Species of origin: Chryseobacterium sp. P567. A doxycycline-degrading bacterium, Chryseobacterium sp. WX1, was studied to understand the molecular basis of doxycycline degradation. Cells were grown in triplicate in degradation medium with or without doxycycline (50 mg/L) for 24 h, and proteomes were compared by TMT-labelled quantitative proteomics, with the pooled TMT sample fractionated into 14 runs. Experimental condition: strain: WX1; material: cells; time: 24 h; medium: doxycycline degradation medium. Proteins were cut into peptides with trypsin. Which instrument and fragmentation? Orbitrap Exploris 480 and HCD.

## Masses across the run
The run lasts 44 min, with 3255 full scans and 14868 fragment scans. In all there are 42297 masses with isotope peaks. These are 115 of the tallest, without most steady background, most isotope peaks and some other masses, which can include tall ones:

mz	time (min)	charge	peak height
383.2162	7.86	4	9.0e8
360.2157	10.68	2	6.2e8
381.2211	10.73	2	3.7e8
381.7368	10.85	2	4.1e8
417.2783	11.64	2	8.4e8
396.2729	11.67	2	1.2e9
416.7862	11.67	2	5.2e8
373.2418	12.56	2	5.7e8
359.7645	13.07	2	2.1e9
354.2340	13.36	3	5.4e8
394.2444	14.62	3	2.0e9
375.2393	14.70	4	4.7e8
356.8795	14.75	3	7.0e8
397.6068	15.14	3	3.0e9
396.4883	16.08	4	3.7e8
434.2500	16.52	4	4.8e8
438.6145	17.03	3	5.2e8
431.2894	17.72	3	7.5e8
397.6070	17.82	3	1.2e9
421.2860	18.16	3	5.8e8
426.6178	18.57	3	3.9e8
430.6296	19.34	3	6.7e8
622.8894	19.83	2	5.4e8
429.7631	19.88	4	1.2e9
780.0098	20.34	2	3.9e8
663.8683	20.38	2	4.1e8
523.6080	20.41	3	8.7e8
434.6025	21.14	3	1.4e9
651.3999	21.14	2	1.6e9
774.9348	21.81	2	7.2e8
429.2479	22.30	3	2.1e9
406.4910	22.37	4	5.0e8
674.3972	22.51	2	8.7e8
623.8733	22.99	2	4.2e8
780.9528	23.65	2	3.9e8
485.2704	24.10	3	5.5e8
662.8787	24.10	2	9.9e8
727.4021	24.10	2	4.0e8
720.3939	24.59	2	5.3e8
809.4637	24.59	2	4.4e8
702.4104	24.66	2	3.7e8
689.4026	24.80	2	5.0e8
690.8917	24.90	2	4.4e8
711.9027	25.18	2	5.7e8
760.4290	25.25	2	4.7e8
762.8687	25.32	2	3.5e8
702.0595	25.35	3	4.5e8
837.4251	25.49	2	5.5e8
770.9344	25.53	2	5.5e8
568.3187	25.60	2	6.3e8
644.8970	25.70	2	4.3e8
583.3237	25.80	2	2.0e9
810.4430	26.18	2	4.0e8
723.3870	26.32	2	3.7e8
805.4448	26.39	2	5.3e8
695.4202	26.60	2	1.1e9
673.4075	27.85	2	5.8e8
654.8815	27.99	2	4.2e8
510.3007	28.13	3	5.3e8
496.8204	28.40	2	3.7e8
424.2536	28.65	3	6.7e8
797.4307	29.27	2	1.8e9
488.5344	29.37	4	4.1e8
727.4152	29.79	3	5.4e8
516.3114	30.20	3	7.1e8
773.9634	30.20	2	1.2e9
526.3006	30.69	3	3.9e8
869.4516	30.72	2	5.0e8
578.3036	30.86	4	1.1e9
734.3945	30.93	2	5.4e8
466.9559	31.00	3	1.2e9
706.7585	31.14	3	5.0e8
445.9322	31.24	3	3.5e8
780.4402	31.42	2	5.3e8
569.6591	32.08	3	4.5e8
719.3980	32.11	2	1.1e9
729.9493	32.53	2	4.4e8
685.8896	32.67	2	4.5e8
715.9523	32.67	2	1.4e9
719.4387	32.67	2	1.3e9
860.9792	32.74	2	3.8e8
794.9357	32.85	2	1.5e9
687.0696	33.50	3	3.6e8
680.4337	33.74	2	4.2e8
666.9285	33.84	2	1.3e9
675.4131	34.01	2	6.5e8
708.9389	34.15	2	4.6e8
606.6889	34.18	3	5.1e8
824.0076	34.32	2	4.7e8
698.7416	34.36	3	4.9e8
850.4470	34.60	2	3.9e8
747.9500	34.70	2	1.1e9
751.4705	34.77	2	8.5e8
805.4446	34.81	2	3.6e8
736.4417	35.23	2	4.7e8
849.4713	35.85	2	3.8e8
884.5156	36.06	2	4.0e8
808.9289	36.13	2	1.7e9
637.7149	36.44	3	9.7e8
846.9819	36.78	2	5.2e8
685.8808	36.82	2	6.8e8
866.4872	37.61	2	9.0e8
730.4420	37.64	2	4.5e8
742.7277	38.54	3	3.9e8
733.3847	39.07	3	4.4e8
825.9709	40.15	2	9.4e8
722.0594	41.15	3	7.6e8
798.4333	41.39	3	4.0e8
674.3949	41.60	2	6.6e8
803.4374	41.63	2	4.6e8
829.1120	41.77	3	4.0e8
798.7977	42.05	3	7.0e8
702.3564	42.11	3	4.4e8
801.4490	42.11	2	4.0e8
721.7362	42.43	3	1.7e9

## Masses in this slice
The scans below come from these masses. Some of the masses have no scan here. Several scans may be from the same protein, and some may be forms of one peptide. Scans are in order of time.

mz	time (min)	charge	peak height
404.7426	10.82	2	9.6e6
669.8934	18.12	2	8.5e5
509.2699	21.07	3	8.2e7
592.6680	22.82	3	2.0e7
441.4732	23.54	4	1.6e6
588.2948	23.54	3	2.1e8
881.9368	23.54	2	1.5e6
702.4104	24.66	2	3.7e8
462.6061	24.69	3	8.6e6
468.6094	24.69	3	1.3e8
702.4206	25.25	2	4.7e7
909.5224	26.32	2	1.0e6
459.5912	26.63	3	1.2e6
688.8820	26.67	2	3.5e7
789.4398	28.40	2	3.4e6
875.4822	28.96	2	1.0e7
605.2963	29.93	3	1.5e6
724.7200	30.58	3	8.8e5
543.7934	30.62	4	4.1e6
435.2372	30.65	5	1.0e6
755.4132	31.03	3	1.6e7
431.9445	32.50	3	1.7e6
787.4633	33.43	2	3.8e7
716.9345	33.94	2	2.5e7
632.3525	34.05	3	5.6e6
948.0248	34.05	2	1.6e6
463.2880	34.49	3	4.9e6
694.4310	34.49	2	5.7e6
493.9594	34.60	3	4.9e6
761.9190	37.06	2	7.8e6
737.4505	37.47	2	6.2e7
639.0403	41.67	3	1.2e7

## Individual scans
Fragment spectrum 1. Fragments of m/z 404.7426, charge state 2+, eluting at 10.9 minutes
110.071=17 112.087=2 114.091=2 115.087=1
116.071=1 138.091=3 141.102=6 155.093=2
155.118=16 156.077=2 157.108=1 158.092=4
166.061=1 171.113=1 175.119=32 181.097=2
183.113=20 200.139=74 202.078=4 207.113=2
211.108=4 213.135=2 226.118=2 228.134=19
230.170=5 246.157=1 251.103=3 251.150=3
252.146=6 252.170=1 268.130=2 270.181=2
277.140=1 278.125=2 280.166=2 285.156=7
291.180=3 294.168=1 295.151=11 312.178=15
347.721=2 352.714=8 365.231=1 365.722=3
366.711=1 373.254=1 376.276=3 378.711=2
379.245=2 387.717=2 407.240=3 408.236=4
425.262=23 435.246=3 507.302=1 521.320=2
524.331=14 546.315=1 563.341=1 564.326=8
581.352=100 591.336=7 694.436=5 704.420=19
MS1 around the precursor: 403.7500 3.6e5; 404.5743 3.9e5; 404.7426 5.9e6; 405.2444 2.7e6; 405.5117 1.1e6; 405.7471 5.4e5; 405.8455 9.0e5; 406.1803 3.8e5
Putative peptide: NLGVIHR
Assignment confidence: secure, 99%
From: chorismate mutase (EU348_21155, A0A411DT62, Chryseobacterium indologenes)
Assignments: 110.07 -> Imm-H; 112.09 -> Imm-R-NH3; 157.11 -> y1-H2O; 158.09 -> y1-NH3; 171.11 -> internal LG; 175.12 -> y1; 200.14 -> a2; 211.11 -> b2-NH3; 228.13 -> b2; 251.15 -> internal IH; 268.13 -> b3-NH3; 270.18 -> internal LGV; 285.16 -> b3; 291.18 -> y5++; 294.17 -> y2-H2O; 295.15 -> y2-NH3; 312.18 -> y2; 347.72 -> y6++; 407.24 -> internal GVIH; 408.24 -> y3-NH3; 425.26 -> y3; 507.30 -> y4-NH3; 524.33 -> y4; 564.33 -> y5-NH3; 581.35 -> y5; 694.44 -> y6

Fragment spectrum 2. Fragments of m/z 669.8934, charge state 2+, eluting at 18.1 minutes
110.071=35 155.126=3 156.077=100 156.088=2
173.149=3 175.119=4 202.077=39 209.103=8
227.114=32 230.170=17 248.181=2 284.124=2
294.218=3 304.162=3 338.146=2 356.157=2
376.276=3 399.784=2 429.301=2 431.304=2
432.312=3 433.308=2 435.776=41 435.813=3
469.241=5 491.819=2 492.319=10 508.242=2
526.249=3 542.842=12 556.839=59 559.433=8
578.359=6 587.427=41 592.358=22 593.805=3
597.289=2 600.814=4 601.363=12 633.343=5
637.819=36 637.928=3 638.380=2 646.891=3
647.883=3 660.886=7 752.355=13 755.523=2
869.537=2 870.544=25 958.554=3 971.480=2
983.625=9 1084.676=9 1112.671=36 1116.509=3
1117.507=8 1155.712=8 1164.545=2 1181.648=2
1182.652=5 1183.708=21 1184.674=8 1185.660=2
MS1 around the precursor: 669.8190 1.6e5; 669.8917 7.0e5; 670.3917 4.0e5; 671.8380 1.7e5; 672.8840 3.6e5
Putative peptide: [+229.1629]-K[+229.1629]PADLEAH
Assignment confidence: secure, 99%
From: YceI family protein (EU348_01150, A0A411DHL6, Chryseobacterium indologenes)
Assignments: 110.07 -> Imm-H; 156.08 -> y1; 209.10 -> y2-H2O; 227.11 -> y2; 230.17 -> whole tag; 284.12 -> internal PAD; 338.15 -> y3-H2O; 356.16 -> y3; 435.78 -> b4++; 469.24 -> y4; 492.32 -> b5++; 526.25 -> internal PADLE; 556.84 -> b6++; 559.43 -> a1; 587.43 -> b1; 592.36 -> b7++; 597.29 -> internal PADLEA; 660.89 -> p-H2O++; 752.36 -> y7; 755.52 -> b3; 870.54 -> b4; 983.63 -> b5; 1084.68 -> a6; 1112.67 -> b6; 1155.71 -> a7; 1183.71 -> b7

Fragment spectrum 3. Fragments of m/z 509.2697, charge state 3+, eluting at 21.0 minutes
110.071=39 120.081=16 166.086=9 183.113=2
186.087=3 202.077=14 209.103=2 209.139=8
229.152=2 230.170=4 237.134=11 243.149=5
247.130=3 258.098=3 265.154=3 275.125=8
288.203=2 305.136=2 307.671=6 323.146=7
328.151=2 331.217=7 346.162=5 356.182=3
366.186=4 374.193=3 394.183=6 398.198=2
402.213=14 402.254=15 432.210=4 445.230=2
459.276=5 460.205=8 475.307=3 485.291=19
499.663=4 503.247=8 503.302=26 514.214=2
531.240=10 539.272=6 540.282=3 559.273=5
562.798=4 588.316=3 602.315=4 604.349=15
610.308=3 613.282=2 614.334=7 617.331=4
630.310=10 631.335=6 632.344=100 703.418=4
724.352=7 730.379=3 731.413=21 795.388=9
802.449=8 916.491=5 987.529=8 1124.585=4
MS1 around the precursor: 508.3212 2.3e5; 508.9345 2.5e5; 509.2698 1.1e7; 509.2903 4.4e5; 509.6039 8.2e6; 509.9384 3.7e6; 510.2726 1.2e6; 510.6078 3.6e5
Putative peptide: [+229.1629]-TATEVANAHHVF
Assignment confidence: secure, 99%
From: chorismate mutase (EU348_21155, A0A411DT62, Chryseobacterium indologenes)
Assignments: 110.07 -> Imm-H; 120.08 -> Imm-F; 166.09 -> y1; 186.09 -> internal AN; 209.10 -> internal AH; 209.14 -> internal HV-CO; 230.17 -> whole tag; 237.13 -> internal HV; 247.13 -> internal HH-CO; 265.15 -> y2; 275.13 -> internal HH; 323.15 -> internal NAH; 331.22 -> b1; 346.16 -> internal AHH; 374.19 -> internal HHV; 394.18 -> internal ANAH; 398.20 -> y7++; 402.21 -> y3; 402.25 -> b2; 445.23 -> internal AHHV; 460.21 -> internal NAHH; 475.31 -> a3; 485.29 -> b3-H2O; 503.25 -> y9-H2O++; 503.30 -> b3; 539.27 -> y4; 562.80 -> b9++; 604.35 -> a4; 610.31 -> y5; 614.33 -> b4-H2O; 632.34 -> b4; 703.42 -> a5; 724.35 -> y6; 731.41 -> b5; 795.39 -> y7; 802.45 -> b6; 916.49 -> b7; 987.53 -> b8; 1124.59 -> b9

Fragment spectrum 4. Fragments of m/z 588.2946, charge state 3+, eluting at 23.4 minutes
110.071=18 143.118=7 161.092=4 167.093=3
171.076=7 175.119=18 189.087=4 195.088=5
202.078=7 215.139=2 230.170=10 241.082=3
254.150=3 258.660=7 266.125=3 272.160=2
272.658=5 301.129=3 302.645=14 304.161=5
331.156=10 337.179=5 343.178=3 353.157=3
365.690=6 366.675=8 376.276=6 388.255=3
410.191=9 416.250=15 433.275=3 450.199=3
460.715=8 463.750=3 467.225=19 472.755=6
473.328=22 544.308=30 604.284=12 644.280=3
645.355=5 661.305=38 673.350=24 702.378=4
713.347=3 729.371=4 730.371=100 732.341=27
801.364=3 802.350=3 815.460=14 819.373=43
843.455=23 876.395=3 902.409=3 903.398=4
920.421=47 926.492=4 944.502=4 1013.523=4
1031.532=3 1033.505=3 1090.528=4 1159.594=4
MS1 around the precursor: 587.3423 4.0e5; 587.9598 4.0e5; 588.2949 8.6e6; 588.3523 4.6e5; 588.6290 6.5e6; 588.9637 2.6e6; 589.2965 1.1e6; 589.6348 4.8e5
Putative peptide: [+229.1629]-WQEGITSAGHYER
Assignment confidence: secure, 99%
From: NAD-dependent epimerase/dehydratase family protein (EU348_09110, A0A411DLU0, Chryseobacterium indologenes)
Assignments: 110.07 -> Imm-H; 161.09 -> internal TS-CO; 167.09 -> internal GH-CO; 171.08 -> internal TS-H2O; 175.12 -> y1; 189.09 -> internal TS; 195.09 -> internal GH; 215.14 -> internal IT; 230.17 -> whole tag; 254.15 -> internal GIT-H2O; 266.13 -> internal AGH; 272.16 -> internal GIT; 301.13 -> internal HY; 302.65 -> y4++; 304.16 -> y2; 331.16 -> y5++; 353.16 -> internal SAGH; 366.68 -> y6++; 388.26 -> a1; 410.19 -> y7++; 416.25 -> b1; 450.20 -> y3-NH3; 460.72 -> y8++; 467.23 -> y3; 544.31 -> b2; 604.28 -> y4; 644.28 -> y5-NH3; 645.36 -> a3; 661.31 -> y5; 673.35 -> b3; 702.38 -> a4; 713.35 -> b4-NH3; 730.37 -> b4; 732.34 -> y6; 801.36 -> y7-H2O; 802.35 -> y7-NH3; 815.46 -> a5; 819.37 -> y7; 843.46 -> b5; 902.41 -> y8-H2O; 903.40 -> y8-NH3; 920.42 -> y8; 926.49 -> b6-H2O; 944.50 -> b6; 1013.52 -> b7-H2O; 1031.53 -> b7; 1033.51 -> y9; 1090.53 -> y10; 1159.59 -> b9

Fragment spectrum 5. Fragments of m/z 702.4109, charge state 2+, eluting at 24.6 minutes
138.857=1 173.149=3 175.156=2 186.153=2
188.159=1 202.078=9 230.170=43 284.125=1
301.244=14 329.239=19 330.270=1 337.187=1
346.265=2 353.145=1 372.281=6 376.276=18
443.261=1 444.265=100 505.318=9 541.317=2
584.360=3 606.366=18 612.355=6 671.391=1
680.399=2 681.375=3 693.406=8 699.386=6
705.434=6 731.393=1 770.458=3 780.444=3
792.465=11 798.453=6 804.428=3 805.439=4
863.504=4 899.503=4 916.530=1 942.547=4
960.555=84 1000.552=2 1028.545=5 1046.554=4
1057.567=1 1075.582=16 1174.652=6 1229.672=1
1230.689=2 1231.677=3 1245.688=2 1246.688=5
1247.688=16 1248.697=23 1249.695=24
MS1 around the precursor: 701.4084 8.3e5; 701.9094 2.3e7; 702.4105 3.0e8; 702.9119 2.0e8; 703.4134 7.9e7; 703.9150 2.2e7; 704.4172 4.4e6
Putative peptide: [+229.1629]-VDPASVTEK[+229.1629]
Assignment confidence: secure, 99%
From: YceI family protein (EU348_01150, A0A411DHL6, Chryseobacterium indologenes)
Assignments: 230.17 -> whole tag; 284.13 -> internal DPA; 301.24 -> a1; 329.24 -> b1; 376.28 -> y1; 444.27 -> b2; 505.32 -> y2; 541.32 -> b3; 584.36 -> a4; 606.37 -> y3; 612.36 -> b4; 671.39 -> a5; 681.38 -> b5-H2O; 693.41 -> p-H2O++; 699.39 -> b5; 705.43 -> y4; 770.46 -> a6; 780.44 -> b6-H2O; 792.47 -> y5; 798.45 -> b6; 863.50 -> y6; 899.50 -> b7; 942.55 -> y7-H2O; 960.56 -> y7; 1000.55 -> a8; 1028.55 -> b8; 1057.57 -> y8-H2O; 1075.58 -> y8

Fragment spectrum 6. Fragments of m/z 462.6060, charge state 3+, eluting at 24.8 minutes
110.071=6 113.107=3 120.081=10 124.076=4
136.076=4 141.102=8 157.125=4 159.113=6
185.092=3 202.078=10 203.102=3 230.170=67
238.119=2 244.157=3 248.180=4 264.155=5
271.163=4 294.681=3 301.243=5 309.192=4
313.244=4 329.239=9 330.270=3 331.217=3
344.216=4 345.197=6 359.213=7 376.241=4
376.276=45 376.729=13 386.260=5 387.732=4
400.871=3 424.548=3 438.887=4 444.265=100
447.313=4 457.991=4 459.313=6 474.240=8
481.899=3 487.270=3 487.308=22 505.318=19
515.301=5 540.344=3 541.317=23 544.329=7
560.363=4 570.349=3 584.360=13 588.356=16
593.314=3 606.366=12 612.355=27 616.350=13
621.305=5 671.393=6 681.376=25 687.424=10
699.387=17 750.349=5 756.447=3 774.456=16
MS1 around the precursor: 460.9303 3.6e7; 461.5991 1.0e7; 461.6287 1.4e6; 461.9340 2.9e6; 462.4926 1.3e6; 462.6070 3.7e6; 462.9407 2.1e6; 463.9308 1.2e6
Putative peptide: unidentified

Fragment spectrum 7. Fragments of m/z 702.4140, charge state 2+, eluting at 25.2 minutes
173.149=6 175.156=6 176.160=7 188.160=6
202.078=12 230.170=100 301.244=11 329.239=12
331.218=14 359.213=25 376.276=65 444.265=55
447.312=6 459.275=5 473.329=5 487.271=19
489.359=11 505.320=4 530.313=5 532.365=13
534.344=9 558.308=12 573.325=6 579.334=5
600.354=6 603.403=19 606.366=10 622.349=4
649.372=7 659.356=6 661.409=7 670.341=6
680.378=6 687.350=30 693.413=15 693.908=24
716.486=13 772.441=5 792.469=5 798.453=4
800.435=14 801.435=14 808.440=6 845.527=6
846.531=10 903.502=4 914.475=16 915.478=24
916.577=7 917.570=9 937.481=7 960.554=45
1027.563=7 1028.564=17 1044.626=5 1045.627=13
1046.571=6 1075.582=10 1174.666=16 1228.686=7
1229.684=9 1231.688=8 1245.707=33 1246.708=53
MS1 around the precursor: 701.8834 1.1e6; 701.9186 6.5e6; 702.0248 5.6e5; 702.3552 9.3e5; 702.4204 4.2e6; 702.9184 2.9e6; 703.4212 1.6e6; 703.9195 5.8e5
Putative peptide: [+229.1629]-EQAEINIK[+229.1629] picked at isotope +1
Assignment confidence: probable, 90%
From: tRNA uridine 5-carboxymethylaminomethyl modification enzyme MnmG (mnmG, A0AAD0YXM6, Chryseobacterium indologenes)
Assignments: 230.17 -> whole tag; 331.22 -> a1; 359.21 -> b1; 376.28 -> y1; 459.28 -> a2; 487.27 -> b2; 489.36 -> y2; 530.31 -> a3; 558.31 -> b3; 603.40 -> y3; 659.36 -> a4; 687.35 -> b4; 716.49 -> y4; 772.44 -> a5; 800.44 -> b5; 801.44 -> b5 isotope; 845.53 -> y5; 846.53 -> y5 isotope; 914.48 -> b6; 915.48 -> b6 isotope; 1027.56 -> b7; 1028.56 -> b7 isotope; 1044.63 -> y7; 1045.63 -> y7 isotope
Another precursor seems to contribute: [+229.1629]-VDPASVTEK[+229.1629]/2 at m/z 702.41, with 444.27 -> b2; 505.32 -> y2; 606.37 -> y3; 792.47 -> y5; 798.45 -> b6; 960.55 -> y7; 1075.58 -> y8

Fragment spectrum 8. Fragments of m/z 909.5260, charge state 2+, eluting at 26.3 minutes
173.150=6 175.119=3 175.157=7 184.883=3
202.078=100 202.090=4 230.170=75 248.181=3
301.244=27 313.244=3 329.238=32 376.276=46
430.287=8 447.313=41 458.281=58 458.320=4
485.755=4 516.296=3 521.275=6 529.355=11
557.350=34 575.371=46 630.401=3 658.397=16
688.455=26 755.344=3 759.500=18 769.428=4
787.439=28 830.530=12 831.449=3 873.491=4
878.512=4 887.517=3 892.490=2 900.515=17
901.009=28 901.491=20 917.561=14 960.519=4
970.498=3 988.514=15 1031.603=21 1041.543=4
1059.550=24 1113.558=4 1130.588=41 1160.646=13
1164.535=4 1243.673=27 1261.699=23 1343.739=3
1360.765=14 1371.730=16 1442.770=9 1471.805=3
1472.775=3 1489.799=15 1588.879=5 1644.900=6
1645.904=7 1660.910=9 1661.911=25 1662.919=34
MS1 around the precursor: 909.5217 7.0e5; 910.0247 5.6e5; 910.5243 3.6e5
Putative peptide: not identified

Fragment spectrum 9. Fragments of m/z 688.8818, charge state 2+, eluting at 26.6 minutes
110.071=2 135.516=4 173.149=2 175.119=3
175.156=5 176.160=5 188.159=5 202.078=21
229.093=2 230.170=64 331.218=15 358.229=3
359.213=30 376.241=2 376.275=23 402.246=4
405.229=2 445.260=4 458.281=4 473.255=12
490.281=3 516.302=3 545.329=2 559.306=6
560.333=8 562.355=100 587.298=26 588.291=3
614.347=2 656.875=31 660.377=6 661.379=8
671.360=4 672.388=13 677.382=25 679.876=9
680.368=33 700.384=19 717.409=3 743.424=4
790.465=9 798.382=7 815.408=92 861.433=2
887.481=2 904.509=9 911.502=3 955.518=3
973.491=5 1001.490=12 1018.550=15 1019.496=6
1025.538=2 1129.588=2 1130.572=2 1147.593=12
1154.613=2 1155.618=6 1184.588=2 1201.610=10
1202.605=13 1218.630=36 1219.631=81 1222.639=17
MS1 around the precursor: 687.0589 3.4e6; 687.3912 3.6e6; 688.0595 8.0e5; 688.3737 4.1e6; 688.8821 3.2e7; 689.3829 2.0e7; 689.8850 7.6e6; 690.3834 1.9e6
Putative peptide: [+229.1629]-ENNIDWK[+229.1629]
Assignment confidence: secure, 99%
From: tRNA (guanosine(18)-2'-O)-methyltransferase (trmH, A0A411DU30, Chryseobacterium indologenes)
Assignments: 229.09 -> internal NN; 230.17 -> whole tag; 331.22 -> a1; 359.21 -> b1; 376.28 -> y1; 445.26 -> a2; 473.26 -> b2; 545.33 -> y2-NH3; 559.31 -> a3; 562.36 -> y2; 587.30 -> b3; 672.39 -> a4; 677.38 -> y3; 679.88 -> p-H2O++; 680.37 -> p-NH3++; 700.38 -> b4; 790.47 -> y4; 798.38 -> b5-NH3; 815.41 -> b5; 887.48 -> y5-NH3; 904.51 -> y5; 973.49 -> a6; 1001.49 -> b6; 1018.55 -> y6

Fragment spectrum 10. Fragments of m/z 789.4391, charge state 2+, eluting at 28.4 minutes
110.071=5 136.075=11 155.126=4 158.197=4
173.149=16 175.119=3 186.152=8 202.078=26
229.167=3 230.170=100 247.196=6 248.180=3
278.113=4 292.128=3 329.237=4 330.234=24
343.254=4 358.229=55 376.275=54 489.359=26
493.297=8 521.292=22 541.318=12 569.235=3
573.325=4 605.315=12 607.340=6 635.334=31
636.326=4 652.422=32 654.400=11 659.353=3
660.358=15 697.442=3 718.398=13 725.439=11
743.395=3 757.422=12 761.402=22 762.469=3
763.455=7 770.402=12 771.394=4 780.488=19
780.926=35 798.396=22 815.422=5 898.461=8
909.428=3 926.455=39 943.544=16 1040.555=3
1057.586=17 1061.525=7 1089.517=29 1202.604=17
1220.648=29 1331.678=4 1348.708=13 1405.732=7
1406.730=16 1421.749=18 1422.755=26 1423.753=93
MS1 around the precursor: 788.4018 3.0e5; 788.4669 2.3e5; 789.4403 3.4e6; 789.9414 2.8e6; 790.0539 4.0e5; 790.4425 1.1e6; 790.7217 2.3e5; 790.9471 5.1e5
Putative peptide: [+229.1629]-QYNYQYLK[+229.1629]
Assignment confidence: secure, 99%
From: TonB-dependent siderophore receptor (EU348_19685, A0A411DSC4, Chryseobacterium indologenes)
Assignments: 136.08 -> Imm-Y; 230.17 -> whole tag; 278.11 -> internal YN; 292.13 -> internal YQ; 330.23 -> a1; 358.23 -> b1; 376.28 -> y1; 489.36 -> y2; 493.30 -> a2; 521.29 -> b2; 569.24 -> internal YNYQ; 607.34 -> a3; 635.33 -> b3; 652.42 -> y3; 762.47 -> y4-H2O; 763.46 -> y4-NH3; 770.40 -> a4; 780.49 -> y4; 780.93 -> p-NH3++; 798.40 -> b4; 898.46 -> a5; 909.43 -> b5-NH3; 926.46 -> b5; 943.54 -> y5; 1040.56 -> y6-NH3; 1057.59 -> y6; 1061.53 -> a6; 1089.52 -> b6; 1202.60 -> b7; 1220.65 -> y7

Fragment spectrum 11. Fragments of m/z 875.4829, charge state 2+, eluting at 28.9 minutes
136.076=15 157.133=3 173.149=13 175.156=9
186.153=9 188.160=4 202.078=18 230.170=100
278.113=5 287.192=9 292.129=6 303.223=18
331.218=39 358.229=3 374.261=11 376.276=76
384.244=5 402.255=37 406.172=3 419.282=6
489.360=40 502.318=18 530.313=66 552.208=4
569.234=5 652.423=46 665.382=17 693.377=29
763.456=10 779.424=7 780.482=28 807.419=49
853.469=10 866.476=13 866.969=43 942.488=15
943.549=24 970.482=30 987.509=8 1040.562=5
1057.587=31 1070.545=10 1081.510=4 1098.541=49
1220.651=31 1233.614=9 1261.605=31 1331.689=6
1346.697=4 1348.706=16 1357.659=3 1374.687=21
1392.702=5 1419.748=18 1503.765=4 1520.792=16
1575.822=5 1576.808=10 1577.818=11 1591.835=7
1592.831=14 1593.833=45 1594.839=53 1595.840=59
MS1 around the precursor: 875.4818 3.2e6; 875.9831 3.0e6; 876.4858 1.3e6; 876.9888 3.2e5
Relative to scan 10, the neutral mass is about 172.09 Da heavier. Shared peaks include scan 10's y1, y2, y3, y4, y5, y6 and y7. Moved by the same mass: scan 10's b1 to 530.31 (b3 here), b2 to 693.38 (b4 here), b3 to 807.42 (b5 here), b4 to 970.48 (b6 here), b5 to 1098.54 (b7 here).
Putative peptide: [+229.1629]-TAQYNYQYLK[+229.1629]
Assignment confidence: secure, 99%
From: TonB-dependent siderophore receptor (EU348_19685, A0A411DSC4, Chryseobacterium indologenes)
Assignments: 136.08 -> Imm-Y; 230.17 -> whole tag; 278.11 -> internal YN; 292.13 -> internal QY; 303.22 -> a1; 331.22 -> b1; 374.26 -> a2; 376.28 -> y1; 384.24 -> b2-H2O; 402.26 -> b2; 406.17 -> internal QYN; 489.36 -> y2; 502.32 -> a3; 530.31 -> b3; 569.23 -> internal QYNY; 652.42 -> y3; 665.38 -> a4; 693.38 -> b4; 763.46 -> y4-NH3; 779.42 -> a5; 780.48 -> y4; 807.42 -> b5; 866.48 -> p-H2O++; 866.97 -> p-NH3++; 942.49 -> a6; 943.55 -> y5; 970.48 -> b6; 1040.56 -> y6-NH3; 1057.59 -> y6; 1070.55 -> a7; 1081.51 -> b7-NH3; 1098.54 -> b7; 1220.65 -> y7; 1233.61 -> a8; 1261.61 -> b8; 1331.69 -> y8-NH3; 1346.70 -> a9; 1348.71 -> y8; 1357.66 -> b9-NH3; 1374.69 -> b9; 1419.75 -> y9

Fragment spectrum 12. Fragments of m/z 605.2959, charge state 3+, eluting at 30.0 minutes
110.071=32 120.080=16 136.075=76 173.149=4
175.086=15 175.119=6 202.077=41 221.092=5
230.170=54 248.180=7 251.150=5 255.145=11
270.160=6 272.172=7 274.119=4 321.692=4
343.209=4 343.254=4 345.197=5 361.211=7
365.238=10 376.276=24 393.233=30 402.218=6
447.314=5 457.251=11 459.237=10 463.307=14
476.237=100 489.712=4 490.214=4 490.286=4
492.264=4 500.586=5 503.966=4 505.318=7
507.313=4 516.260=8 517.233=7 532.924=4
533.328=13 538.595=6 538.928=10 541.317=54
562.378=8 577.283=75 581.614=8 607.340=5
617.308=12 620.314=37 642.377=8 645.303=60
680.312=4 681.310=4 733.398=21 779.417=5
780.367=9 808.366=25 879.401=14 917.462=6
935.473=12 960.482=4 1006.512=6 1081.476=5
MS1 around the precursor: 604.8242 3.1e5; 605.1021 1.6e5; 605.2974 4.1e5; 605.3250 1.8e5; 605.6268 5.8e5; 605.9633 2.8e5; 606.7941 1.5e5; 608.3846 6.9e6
Putative peptide: [+229.1629]-GDGGEYAW[+15.9949]IYNAPR
Assignment confidence: probable, 90%
From: TonB-dependent siderophore receptor (EU348_19685, A0A411DSC4, Chryseobacterium indologenes)
Assignments: 136.08 -> Imm-Y; 175.12 -> y1; 230.17 -> whole tag; 255.15 -> y2-NH3; 272.17 -> y2; 343.21 -> y3; 402.22 -> b2; 457.25 -> y4; 459.24 -> b3; 516.26 -> b4; 617.31 -> a5; 620.31 -> y5; 645.30 -> b5; 733.40 -> y6; 780.37 -> a6; 808.37 -> b6; 879.40 -> b7; 935.47 -> y7; 1006.51 -> y8; 1081.48 -> b8

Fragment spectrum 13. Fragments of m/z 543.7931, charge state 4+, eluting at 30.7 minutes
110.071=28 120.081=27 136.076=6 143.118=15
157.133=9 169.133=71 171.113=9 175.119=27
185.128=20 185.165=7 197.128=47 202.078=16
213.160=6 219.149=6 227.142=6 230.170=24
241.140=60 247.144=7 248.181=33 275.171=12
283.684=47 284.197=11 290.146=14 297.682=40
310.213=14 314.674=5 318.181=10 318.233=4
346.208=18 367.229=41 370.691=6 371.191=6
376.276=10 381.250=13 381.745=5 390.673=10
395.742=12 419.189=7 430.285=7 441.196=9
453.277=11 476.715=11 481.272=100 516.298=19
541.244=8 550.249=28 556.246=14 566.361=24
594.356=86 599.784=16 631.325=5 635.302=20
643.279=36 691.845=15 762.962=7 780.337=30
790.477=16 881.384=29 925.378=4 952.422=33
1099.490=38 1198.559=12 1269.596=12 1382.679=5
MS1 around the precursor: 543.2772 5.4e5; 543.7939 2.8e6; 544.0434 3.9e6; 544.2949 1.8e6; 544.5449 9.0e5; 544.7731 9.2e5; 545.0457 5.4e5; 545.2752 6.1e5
Putative peptide: [+229.1629]-HNLPVIAVFATHSHEDR
Assignment confidence: secure, 99%
From: beta-lactamase (blaIND, A0A411DN16, Chryseobacterium indologenes)
Assignments: 110.07 -> Imm-H; 120.08 -> Imm-F; 143.12 -> internal AV-CO; 157.13 -> internal IA-CO; 169.13 -> internal PV-CO; 171.11 -> internal AV; 175.12 -> y1; 185.13 -> internal IA; 185.17 -> internal VI-CO; 197.13 -> internal PV; 213.16 -> internal VI; 219.15 -> internal VF-CO; 230.17 -> whole tag; 241.14 -> b2++; 247.14 -> internal VF; 284.20 -> internal VIA; 290.15 -> y2; 297.68 -> b3++; 310.21 -> internal LPV; 318.18 -> internal AVF; 346.21 -> b4++; 367.23 -> b1; 381.25 -> internal PVIA; 390.67 -> y6++; 395.74 -> b5++; 419.19 -> y3; 441.20 -> y7++; 453.28 -> a2; 476.72 -> y8++; 481.27 -> b2; 541.24 -> y9-H2O++; 550.25 -> y9++; 556.25 -> y4; 566.36 -> a3; 594.36 -> b3; 599.78 -> y10++; 635.30 -> y11++; 643.28 -> y5; 691.85 -> y12++; 780.34 -> y6; 790.48 -> b5; 881.38 -> y7; 952.42 -> y8; 1099.49 -> y9; 1198.56 -> y10; 1269.60 -> y11; 1382.68 -> y12

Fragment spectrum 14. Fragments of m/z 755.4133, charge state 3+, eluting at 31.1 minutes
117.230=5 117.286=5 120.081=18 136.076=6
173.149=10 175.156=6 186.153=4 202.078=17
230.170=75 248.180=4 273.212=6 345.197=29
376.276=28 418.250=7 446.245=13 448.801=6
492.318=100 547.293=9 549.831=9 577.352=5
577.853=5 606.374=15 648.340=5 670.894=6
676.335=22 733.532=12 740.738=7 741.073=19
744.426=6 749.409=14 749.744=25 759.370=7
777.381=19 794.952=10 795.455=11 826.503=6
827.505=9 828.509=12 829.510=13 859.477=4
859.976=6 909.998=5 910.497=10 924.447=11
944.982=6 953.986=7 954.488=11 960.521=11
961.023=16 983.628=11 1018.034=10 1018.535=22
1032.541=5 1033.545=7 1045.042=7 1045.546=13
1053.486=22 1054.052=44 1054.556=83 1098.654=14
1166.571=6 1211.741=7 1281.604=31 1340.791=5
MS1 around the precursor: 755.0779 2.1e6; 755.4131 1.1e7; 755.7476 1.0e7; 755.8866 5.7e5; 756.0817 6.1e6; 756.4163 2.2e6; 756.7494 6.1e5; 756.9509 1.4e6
Putative peptide: [+229.1629]-DTTETFELDSYK[+229.1629]K[+229.1629]
Assignment confidence: secure, 99%
From: 3-isopropylmalate dehydratase small subunit (leuD, A0A411DMS8, Chryseobacterium indologenes)
Assignments: 120.08 -> Imm-F; 136.08 -> Imm-Y; 230.17 -> whole tag; 345.20 -> b1; 376.28 -> y1; 418.25 -> a2; 446.25 -> b2; 448.80 -> y3++; 492.32 -> y4++; 547.29 -> b3; 549.83 -> y5++; 606.37 -> y6++; 648.34 -> a4; 670.89 -> y7++; 676.34 -> b4; 733.53 -> y2; 744.43 -> y8++; 749.41 -> p-H2O+++; 749.74 -> p-NH3+++; 759.37 -> b5-H2O; 777.38 -> b5; 794.95 -> y9++; 795.46 -> y9++ isotope; 859.48 -> y10++; 859.98 -> y10++ isotope; 910.00 -> y11++; 910.50 -> y11++ isotope; 924.45 -> b6; 944.98 -> b12++; 960.52 -> y12++; 961.02 -> y12++ isotope; 983.63 -> y4; 1053.49 -> b7; 1098.65 -> y5; 1166.57 -> b8; 1211.74 -> y6; 1281.60 -> b9; 1340.79 -> y7

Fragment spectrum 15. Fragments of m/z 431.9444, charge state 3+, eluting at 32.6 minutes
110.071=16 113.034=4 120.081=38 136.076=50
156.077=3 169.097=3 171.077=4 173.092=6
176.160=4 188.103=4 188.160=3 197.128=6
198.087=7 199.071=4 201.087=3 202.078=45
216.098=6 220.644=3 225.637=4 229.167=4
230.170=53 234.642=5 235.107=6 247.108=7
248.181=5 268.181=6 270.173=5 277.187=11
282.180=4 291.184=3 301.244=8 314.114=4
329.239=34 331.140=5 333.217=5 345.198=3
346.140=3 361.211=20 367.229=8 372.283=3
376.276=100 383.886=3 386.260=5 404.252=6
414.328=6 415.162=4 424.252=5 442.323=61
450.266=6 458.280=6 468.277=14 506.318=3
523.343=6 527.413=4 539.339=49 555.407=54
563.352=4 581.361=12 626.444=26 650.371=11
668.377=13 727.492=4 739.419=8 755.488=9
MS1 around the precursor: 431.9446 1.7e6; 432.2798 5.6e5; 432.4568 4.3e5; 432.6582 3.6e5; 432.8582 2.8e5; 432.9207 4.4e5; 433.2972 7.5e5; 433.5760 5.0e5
Putative peptide: [+229.1629]-VIIAEYK[+229.1629]
Assignment confidence: secure, 98%
From: Bifunctional oligoribonuclease/PAP phosphatase NrnA (EU348_01815, A0A411DHV8, Chryseobacterium indologenes)
Assignments: 136.08 -> Imm-Y; 173.09 -> internal AE-CO; 201.09 -> internal AE; 230.17 -> whole tag; 270.17 -> y2++; 301.24 -> a1; 329.24 -> b1; 361.21 -> y4-H2O++; 376.28 -> y1; 414.33 -> a2; 442.32 -> b2; 527.41 -> a3; 539.34 -> y2; 555.41 -> b3; 626.44 -> b4; 650.37 -> y3-H2O; 668.38 -> y3; 727.49 -> a5; 739.42 -> y4; 755.49 -> b5

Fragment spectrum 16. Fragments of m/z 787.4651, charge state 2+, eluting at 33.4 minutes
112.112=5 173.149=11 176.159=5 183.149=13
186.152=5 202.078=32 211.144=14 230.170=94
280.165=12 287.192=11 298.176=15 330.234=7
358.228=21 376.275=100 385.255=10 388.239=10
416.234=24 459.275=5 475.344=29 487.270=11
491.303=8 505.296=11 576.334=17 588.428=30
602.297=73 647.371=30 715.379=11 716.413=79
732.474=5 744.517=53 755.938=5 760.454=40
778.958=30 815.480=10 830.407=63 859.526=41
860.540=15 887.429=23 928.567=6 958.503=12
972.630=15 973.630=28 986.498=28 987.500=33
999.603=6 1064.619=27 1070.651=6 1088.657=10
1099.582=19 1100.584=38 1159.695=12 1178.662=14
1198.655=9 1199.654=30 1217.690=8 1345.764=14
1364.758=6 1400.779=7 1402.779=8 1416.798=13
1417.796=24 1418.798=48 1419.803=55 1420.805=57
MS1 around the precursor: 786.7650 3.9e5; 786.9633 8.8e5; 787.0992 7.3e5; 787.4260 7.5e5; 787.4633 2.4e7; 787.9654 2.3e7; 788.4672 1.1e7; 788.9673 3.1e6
Putative peptide: [+229.1629]-GEADLDGVLVK[+229.1629]
Assignment confidence: secure, 99%
From: TonB-dependent siderophore receptor (EU348_19685, A0A411DSC4, Chryseobacterium indologenes)
Assignments: 230.17 -> whole tag; 287.19 -> b1; 376.28 -> y1; 388.24 -> a2; 416.23 -> b2; 459.28 -> a3; 475.34 -> y2; 487.27 -> b3; 588.43 -> y3; 602.30 -> b4; 715.38 -> b5; 744.52 -> y5; 830.41 -> b6; 887.43 -> b7; 958.50 -> a8; 972.63 -> y7; 986.50 -> b8; 987.50 -> b8 isotope; 1099.58 -> b9; 1198.66 -> b10

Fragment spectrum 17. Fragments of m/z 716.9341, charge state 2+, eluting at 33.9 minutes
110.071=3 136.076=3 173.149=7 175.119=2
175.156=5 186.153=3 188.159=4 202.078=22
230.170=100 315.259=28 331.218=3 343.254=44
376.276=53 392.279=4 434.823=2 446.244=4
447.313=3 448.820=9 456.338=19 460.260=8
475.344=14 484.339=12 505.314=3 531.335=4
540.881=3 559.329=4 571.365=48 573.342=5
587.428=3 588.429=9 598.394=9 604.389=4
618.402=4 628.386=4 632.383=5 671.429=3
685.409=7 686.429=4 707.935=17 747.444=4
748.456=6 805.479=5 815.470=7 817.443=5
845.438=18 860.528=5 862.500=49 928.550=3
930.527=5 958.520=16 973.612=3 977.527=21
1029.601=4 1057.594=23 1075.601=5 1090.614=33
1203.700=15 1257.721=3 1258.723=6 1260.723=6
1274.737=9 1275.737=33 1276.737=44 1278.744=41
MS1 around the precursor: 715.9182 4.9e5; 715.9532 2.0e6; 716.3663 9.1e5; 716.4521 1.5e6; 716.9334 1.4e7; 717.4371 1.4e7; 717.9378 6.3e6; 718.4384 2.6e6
Putative peptide: [+229.1629]-ILDGGC[+57.0215]LVK[+229.1629]
Assignment confidence: secure, 99%
From: beta-lactamase (blaIND, A0A411DN16, Chryseobacterium indologenes)
Assignments: 230.17 -> whole tag; 315.26 -> a1; 343.25 -> b1; 376.28 -> y1; 456.34 -> b2; 475.34 -> y2; 571.37 -> b3; 588.43 -> y3; 628.39 -> b4; 685.41 -> b5; 707.94 -> p-H2O++; 748.46 -> y4; 805.48 -> y5; 817.44 -> a6; 845.44 -> b6; 862.50 -> y6; 930.53 -> a7; 958.52 -> b7; 977.53 -> y7; 1029.60 -> a8; 1057.59 -> b8; 1090.61 -> y8

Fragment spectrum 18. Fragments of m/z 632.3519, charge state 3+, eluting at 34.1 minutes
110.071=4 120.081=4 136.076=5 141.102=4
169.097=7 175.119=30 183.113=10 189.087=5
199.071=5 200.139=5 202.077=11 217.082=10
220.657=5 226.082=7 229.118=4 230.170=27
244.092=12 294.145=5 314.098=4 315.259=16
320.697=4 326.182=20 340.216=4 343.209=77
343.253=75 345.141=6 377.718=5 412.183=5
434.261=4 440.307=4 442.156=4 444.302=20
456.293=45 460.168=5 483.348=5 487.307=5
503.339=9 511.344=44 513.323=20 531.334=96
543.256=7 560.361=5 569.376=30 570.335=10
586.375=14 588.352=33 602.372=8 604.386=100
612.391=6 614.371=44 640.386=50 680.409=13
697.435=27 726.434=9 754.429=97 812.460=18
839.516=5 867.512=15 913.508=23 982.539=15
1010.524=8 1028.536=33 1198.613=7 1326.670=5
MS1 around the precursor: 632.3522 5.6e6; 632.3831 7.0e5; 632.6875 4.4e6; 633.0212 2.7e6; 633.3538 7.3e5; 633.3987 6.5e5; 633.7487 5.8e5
Putative peptide: [+229.1629]-LPAENIDTDQIIPAR
Assignment confidence: secure, 99%
From: 3-isopropylmalate dehydratase small subunit (leuD, A0A411DMS8, Chryseobacterium indologenes)
Assignments: 141.10 -> internal PA-CO; 169.10 -> internal PA; 175.12 -> y1; 189.09 -> internal DT-CO; 199.07 -> internal DT-H2O; 217.08 -> internal DT; 226.08 -> internal EN-H2O; 229.12 -> internal ID; 230.17 -> whole tag; 244.09 -> internal EN; 315.26 -> a1; 326.18 -> y3-NH3; 343.21 -> y3; 343.25 -> b1; 345.14 -> internal TDQ; 412.18 -> internal PAEN; 440.31 -> b2; 456.29 -> y4; 460.17 -> internal DTDQ; 483.35 -> a3; 511.34 -> b3; 569.38 -> y5; 612.39 -> a4; 640.39 -> b4; 680.41 -> y6-NH3; 697.44 -> y6; 726.43 -> a5; 754.43 -> b5; 812.46 -> y7; 839.52 -> a6; 867.51 -> b6; 913.51 -> y8; 982.54 -> b7; 1010.52 -> y9-H2O; 1028.54 -> y9; 1198.61 -> b9; 1326.67 -> b10

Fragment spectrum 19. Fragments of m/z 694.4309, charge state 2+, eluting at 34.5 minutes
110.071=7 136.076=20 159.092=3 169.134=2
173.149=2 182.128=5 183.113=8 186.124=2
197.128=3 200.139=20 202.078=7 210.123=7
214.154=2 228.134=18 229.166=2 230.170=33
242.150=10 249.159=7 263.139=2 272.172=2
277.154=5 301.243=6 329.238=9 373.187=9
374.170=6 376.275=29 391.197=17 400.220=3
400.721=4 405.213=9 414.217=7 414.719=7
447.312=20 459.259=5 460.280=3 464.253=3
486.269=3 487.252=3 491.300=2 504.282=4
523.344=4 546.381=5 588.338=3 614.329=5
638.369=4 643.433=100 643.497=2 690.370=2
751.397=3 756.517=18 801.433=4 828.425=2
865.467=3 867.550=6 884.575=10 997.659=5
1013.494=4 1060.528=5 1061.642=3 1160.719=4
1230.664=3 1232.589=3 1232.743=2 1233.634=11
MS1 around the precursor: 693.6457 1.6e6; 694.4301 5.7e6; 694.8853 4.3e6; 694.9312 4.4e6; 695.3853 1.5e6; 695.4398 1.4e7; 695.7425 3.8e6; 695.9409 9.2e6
Putative peptide: QVYIQLPVAK[+229.1629]
Assignment confidence: secure, 99%
From: Ecotin (EU348_02910, A0A411DIG8, Chryseobacterium indologenes)
Assignments: 136.08 -> Imm-Y; 169.13 -> internal PV-CO; 197.13 -> internal PV; 200.14 -> a2; 210.12 -> b2-H2O; 214.15 -> internal IQ-CO; 228.13 -> b2; 230.17 -> whole tag; 242.15 -> internal IQ; 249.16 -> internal YI-CO; 263.14 -> internal VY; 277.15 -> internal YI; 373.19 -> b3-H2O; 374.17 -> b3-NH3; 376.28 -> y1; 391.20 -> b3; 405.21 -> internal YIQ; 447.31 -> y2; 486.27 -> b4-H2O; 487.25 -> b4-NH3; 504.28 -> b4; 546.38 -> y3; 614.33 -> b5-H2O; 643.43 -> y4; 756.52 -> y5; 867.55 -> y6-NH3; 884.58 -> y6; 997.66 -> y7; 1160.72 -> y8

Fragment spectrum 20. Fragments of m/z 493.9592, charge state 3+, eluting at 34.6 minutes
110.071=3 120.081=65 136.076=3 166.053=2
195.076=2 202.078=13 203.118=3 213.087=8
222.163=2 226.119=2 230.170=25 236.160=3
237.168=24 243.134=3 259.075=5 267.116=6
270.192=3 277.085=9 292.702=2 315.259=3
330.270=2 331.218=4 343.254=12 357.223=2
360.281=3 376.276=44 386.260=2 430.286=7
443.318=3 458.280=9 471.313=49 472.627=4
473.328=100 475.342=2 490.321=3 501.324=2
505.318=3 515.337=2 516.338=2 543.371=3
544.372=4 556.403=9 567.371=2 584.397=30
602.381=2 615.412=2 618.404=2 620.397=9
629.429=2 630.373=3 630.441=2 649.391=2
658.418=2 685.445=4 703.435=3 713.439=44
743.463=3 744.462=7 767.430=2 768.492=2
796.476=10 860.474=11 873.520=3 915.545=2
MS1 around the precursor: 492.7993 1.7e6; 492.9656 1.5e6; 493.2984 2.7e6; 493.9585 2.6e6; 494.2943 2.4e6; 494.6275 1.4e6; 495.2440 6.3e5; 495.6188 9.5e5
Putative peptide: [+229.1629]-LQIEM[+15.9949]FPK[+229.1629]
Assignment confidence: secure, 99%
From: Ecotin (EU348_02910, A0A411DIG8, Chryseobacterium indologenes)
Assignments: 120.08 -> Imm-F; 230.17 -> whole tag; 237.17 -> y2++; 243.13 -> internal IE; 259.08 -> internal EM[+15.9949]-H2O; 277.09 -> internal EM[+15.9949]; 315.26 -> a1; 343.25 -> b1; 376.28 -> y1; 443.32 -> a2; 471.31 -> b2; 472.63 -> p-CH4SO+++; 473.33 -> y2; 556.40 -> a3; 567.37 -> b3-NH3; 584.40 -> b3; 620.40 -> y3; 685.45 -> a4; 703.44 -> y4-CH4SO; 713.44 -> b4; 767.43 -> y4; 796.48 -> b5-CH4SO; 860.47 -> b5

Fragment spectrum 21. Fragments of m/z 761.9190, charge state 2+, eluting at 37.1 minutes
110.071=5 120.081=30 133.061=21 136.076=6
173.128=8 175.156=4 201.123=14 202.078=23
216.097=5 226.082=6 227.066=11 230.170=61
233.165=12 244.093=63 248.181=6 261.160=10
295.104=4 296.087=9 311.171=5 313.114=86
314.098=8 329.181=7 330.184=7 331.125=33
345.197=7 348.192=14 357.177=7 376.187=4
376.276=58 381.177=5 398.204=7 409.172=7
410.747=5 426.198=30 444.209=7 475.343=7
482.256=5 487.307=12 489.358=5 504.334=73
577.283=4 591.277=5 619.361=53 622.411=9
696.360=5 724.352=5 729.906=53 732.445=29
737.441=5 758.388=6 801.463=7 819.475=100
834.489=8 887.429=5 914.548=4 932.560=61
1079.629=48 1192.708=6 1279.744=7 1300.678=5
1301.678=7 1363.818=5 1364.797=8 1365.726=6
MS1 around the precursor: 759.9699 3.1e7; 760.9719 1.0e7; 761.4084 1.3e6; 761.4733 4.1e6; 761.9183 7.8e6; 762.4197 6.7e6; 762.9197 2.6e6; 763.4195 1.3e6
Putative peptide: DQSLFLSLDQK[+229.1629]
Assignment confidence: secure, 99%
From: TonB-dependent siderophore receptor (EU348_19685, A0A411DSC4, Chryseobacterium indologenes)
Assignments: 120.08 -> Imm-F; 173.13 -> internal SL-CO; 201.12 -> internal SL; 216.10 -> a2; 226.08 -> b2-H2O; 227.07 -> b2-NH3; 230.17 -> whole tag; 233.17 -> internal LF-CO; 244.09 -> b2; 261.16 -> internal LF; 311.17 -> internal QSL-H2O; 313.11 -> b3-H2O; 314.10 -> b3-NH3; 329.18 -> internal QSL; 330.18 -> internal SLF-H2O; 331.13 -> b3; 348.19 -> internal SLF; 357.18 -> internal LDQ; 376.28 -> y1; 426.20 -> b4-H2O; 444.21 -> b4; 487.31 -> y2-NH3; 504.33 -> y2; 591.28 -> b5; 619.36 -> y3; 732.45 -> y4; 801.46 -> y5-H2O; 819.48 -> y5; 914.55 -> y6-H2O; 932.56 -> y6; 1079.63 -> y7; 1192.71 -> y8; 1279.74 -> y9

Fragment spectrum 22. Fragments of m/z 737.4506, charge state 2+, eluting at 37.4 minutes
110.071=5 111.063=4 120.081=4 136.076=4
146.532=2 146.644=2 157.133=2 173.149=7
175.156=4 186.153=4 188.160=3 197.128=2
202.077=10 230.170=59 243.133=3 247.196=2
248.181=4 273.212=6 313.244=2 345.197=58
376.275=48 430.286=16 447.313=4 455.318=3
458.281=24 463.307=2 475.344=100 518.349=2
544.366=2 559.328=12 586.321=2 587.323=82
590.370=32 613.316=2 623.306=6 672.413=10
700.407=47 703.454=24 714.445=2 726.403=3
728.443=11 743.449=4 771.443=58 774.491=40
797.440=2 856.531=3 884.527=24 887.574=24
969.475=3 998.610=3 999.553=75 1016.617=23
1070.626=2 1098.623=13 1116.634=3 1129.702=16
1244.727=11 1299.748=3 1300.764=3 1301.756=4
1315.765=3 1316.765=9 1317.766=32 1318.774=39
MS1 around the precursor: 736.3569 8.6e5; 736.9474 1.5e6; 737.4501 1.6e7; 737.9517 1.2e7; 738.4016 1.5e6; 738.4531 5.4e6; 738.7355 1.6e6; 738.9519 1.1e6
Putative peptide: [+229.1629]-DIEIAIDVK[+229.1629]
Assignment confidence: secure, 99%
From: YceI family protein (EU348_01150, A0A411DHL6, Chryseobacterium indologenes)
Assignments: 230.17 -> whole tag; 243.13 -> internal IE; 345.20 -> b1; 376.28 -> y1; 430.29 -> a2; 458.28 -> b2; 475.34 -> y2; 559.33 -> a3; 587.32 -> b3; 590.37 -> y3; 672.41 -> a4; 700.41 -> b4; 703.45 -> y4; 728.44 -> p-H2O++; 743.45 -> a5; 771.44 -> b5; 774.49 -> y5; 856.53 -> a6; 884.53 -> b6; 887.57 -> y6; 998.61 -> y7-H2O; 999.55 -> b7; 1016.62 -> y7; 1070.63 -> a8; 1098.62 -> b8; 1129.70 -> y8

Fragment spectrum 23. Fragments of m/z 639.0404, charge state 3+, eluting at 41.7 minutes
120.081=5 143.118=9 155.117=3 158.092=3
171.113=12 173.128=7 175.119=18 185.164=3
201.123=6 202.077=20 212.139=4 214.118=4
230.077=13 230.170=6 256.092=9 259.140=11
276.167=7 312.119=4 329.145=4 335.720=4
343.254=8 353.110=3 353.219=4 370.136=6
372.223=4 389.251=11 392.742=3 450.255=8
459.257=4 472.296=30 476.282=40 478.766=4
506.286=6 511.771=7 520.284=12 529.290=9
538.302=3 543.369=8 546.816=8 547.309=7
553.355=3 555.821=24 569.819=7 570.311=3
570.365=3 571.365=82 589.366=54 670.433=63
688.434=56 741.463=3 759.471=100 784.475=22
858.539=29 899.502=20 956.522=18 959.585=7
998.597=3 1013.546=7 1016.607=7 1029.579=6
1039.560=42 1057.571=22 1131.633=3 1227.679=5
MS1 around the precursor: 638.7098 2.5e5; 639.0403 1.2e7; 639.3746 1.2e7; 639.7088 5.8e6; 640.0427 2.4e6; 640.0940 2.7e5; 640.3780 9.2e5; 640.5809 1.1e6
Putative peptide: [+229.1629]-IEVVNDGTVAVLSLTR
Assignment confidence: secure, 99%
From: Bifunctional oligoribonuclease/PAP phosphatase NrnA (EU348_01815, A0A411DHV8, Chryseobacterium indologenes)
Assignments: 143.12 -> internal VA-CO; 158.09 -> y1-NH3; 171.11 -> internal VA; 173.13 -> internal TV-CO; 175.12 -> y1; 201.12 -> internal TV; 214.12 -> internal VN; 230.08 -> internal ND; 230.17 -> whole tag; 259.14 -> y2-NH3; 276.17 -> y2; 329.15 -> internal VND; 343.25 -> b1; 372.22 -> y3-NH3; 389.25 -> y3; 459.26 -> y4-NH3; 472.30 -> b2; 476.28 -> y4; 543.37 -> a3; 553.36 -> b3-H2O; 571.37 -> b3; 589.37 -> y5; 670.43 -> b4; 688.43 -> y6; 741.46 -> y7-H2O; 759.47 -> y7; 784.48 -> b5; 858.54 -> y8; 899.50 -> b6; 956.52 -> b7; 959.59 -> y9; 998.60 -> y10-H2O; 1016.61 -> y10; 1029.58 -> a8; 1039.56 -> b8-H2O; 1057.57 -> b8; 1131.63 -> y11; 1227.68 -> b10

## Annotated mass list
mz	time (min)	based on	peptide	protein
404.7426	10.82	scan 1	NLGVIHR	chorismate mutase (A0A411DT62)
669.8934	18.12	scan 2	[+229.1629]-K[+229.1629]PADLEAH	YceI family protein (A0A411DHL6)
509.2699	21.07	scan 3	[+229.1629]-TATEVANAHHVF	chorismate mutase (A0A411DT62)
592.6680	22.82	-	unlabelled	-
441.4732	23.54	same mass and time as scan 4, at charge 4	[+229.1629]-WQEGITSAGHYER	NAD-dependent epimerase/dehydratase family protein (A0A411DLU0)
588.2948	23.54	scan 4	[+229.1629]-WQEGITSAGHYER	NAD-dependent epimerase/dehydratase family protein (A0A411DLU0)
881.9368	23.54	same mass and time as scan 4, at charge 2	[+229.1629]-WQEGITSAGHYER	NAD-dependent epimerase/dehydratase family protein (A0A411DLU0)
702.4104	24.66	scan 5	[+229.1629]-VDPASVTEK[+229.1629]	YceI family protein (A0A411DHL6)
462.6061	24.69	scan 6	unlabelled	-
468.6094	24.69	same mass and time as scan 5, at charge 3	[+229.1629]-VDPASVTEK[+229.1629]	YceI family protein (A0A411DHL6)
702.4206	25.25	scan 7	[+229.1629]-EQAEINIK[+229.1629] picked at isotope +1	mnmG
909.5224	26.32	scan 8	unlabelled	-
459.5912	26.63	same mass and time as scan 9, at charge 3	[+229.1629]-ENNIDWK[+229.1629]	trmH
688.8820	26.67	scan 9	[+229.1629]-ENNIDWK[+229.1629]	trmH
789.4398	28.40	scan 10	[+229.1629]-QYNYQYLK[+229.1629]	TonB-dependent siderophore receptor (A0A411DSC4)
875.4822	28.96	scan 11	[+229.1629]-TAQYNYQYLK[+229.1629]	TonB-dependent siderophore receptor (A0A411DSC4)
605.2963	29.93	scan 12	[+229.1629]-GDGGEYAW[+15.9949]IYNAPR	TonB-dependent siderophore receptor (A0A411DSC4)
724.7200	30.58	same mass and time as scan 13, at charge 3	[+229.1629]-HNLPVIAVFATHSHEDR	blaIND
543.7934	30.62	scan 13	[+229.1629]-HNLPVIAVFATHSHEDR	blaIND
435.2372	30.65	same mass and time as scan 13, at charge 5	[+229.1629]-HNLPVIAVFATHSHEDR	blaIND
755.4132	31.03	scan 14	[+229.1629]-DTTETFELDSYK[+229.1629]K[+229.1629]	leuD
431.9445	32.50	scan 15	[+229.1629]-VIIAEYK[+229.1629]	Bifunctional oligoribonuclease/PAP phosphatase NrnA (A0A411DHV8)
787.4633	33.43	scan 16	[+229.1629]-GEADLDGVLVK[+229.1629]	TonB-dependent siderophore receptor (A0A411DSC4)
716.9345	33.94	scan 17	[+229.1629]-ILDGGC[+57.0215]LVK[+229.1629]	blaIND
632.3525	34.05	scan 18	[+229.1629]-LPAENIDTDQIIPAR	leuD
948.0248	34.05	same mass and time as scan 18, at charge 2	[+229.1629]-LPAENIDTDQIIPAR	leuD
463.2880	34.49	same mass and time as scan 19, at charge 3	QVYIQLPVAK[+229.1629]	Ecotin (A0A411DIG8)
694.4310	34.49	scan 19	QVYIQLPVAK[+229.1629]	Ecotin (A0A411DIG8)
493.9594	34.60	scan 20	[+229.1629]-LQIEM[+15.9949]FPK[+229.1629]	Ecotin (A0A411DIG8)
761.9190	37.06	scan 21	DQSLFLSLDQK[+229.1629]	TonB-dependent siderophore receptor (A0A411DSC4)
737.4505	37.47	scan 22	[+229.1629]-DIEIAIDVK[+229.1629]	YceI family protein (A0A411DHL6)
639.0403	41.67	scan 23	[+229.1629]-IEVVNDGTVAVLSLTR	Bifunctional oligoribonuclease/PAP phosphatase NrnA (A0A411DHV8)

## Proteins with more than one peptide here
- Scans 1 and 3: 2 peptides of chorismate mutase (EU348_21155, A0A411DT62, Chryseobacterium indologenes). These scans cover residues 85-96 and 160-166 of its 359 residues.
- Scans 2, 5 and 22: 3 peptides of YceI family protein (EU348_01150, A0A411DHL6, Chryseobacterium indologenes). These scans cover residues 98-106, 109-116 and 214-222 of its 225 residues.
- Scans 10, 11, 12, 16 and 21: 5 peptides of TonB-dependent siderophore receptor (EU348_19685, A0A411DSC4, Chryseobacterium indologenes). These scans cover residues 184-194, 238-247, 282-292 and 695-708 of its 718 residues.
- Scans 13 and 17: 2 peptides of beta-lactamase (blaIND, A0A411DN16, Chryseobacterium indologenes). These scans cover residues 88-104 and 176-184 of its 242 residues.
- Scans 14 and 18: 2 peptides of 3-isopropylmalate dehydratase small subunit (leuD, A0A411DMS8, Chryseobacterium indologenes). These scans cover residues 14-28 and 154-166 of its 202 residues.
- Scans 15 and 23: 2 peptides of Bifunctional oligoribonuclease/PAP phosphatase NrnA (EU348_01815, A0A411DHV8, Chryseobacterium indologenes). These scans cover residues 71-77 and 225-240 of its 334 residues.
- Scans 19 and 20: 2 peptides of Ecotin (EU348_02910, A0A411DIG8, Chryseobacterium indologenes). These scans cover residues 31-38 and 45-54 of its 162 residues.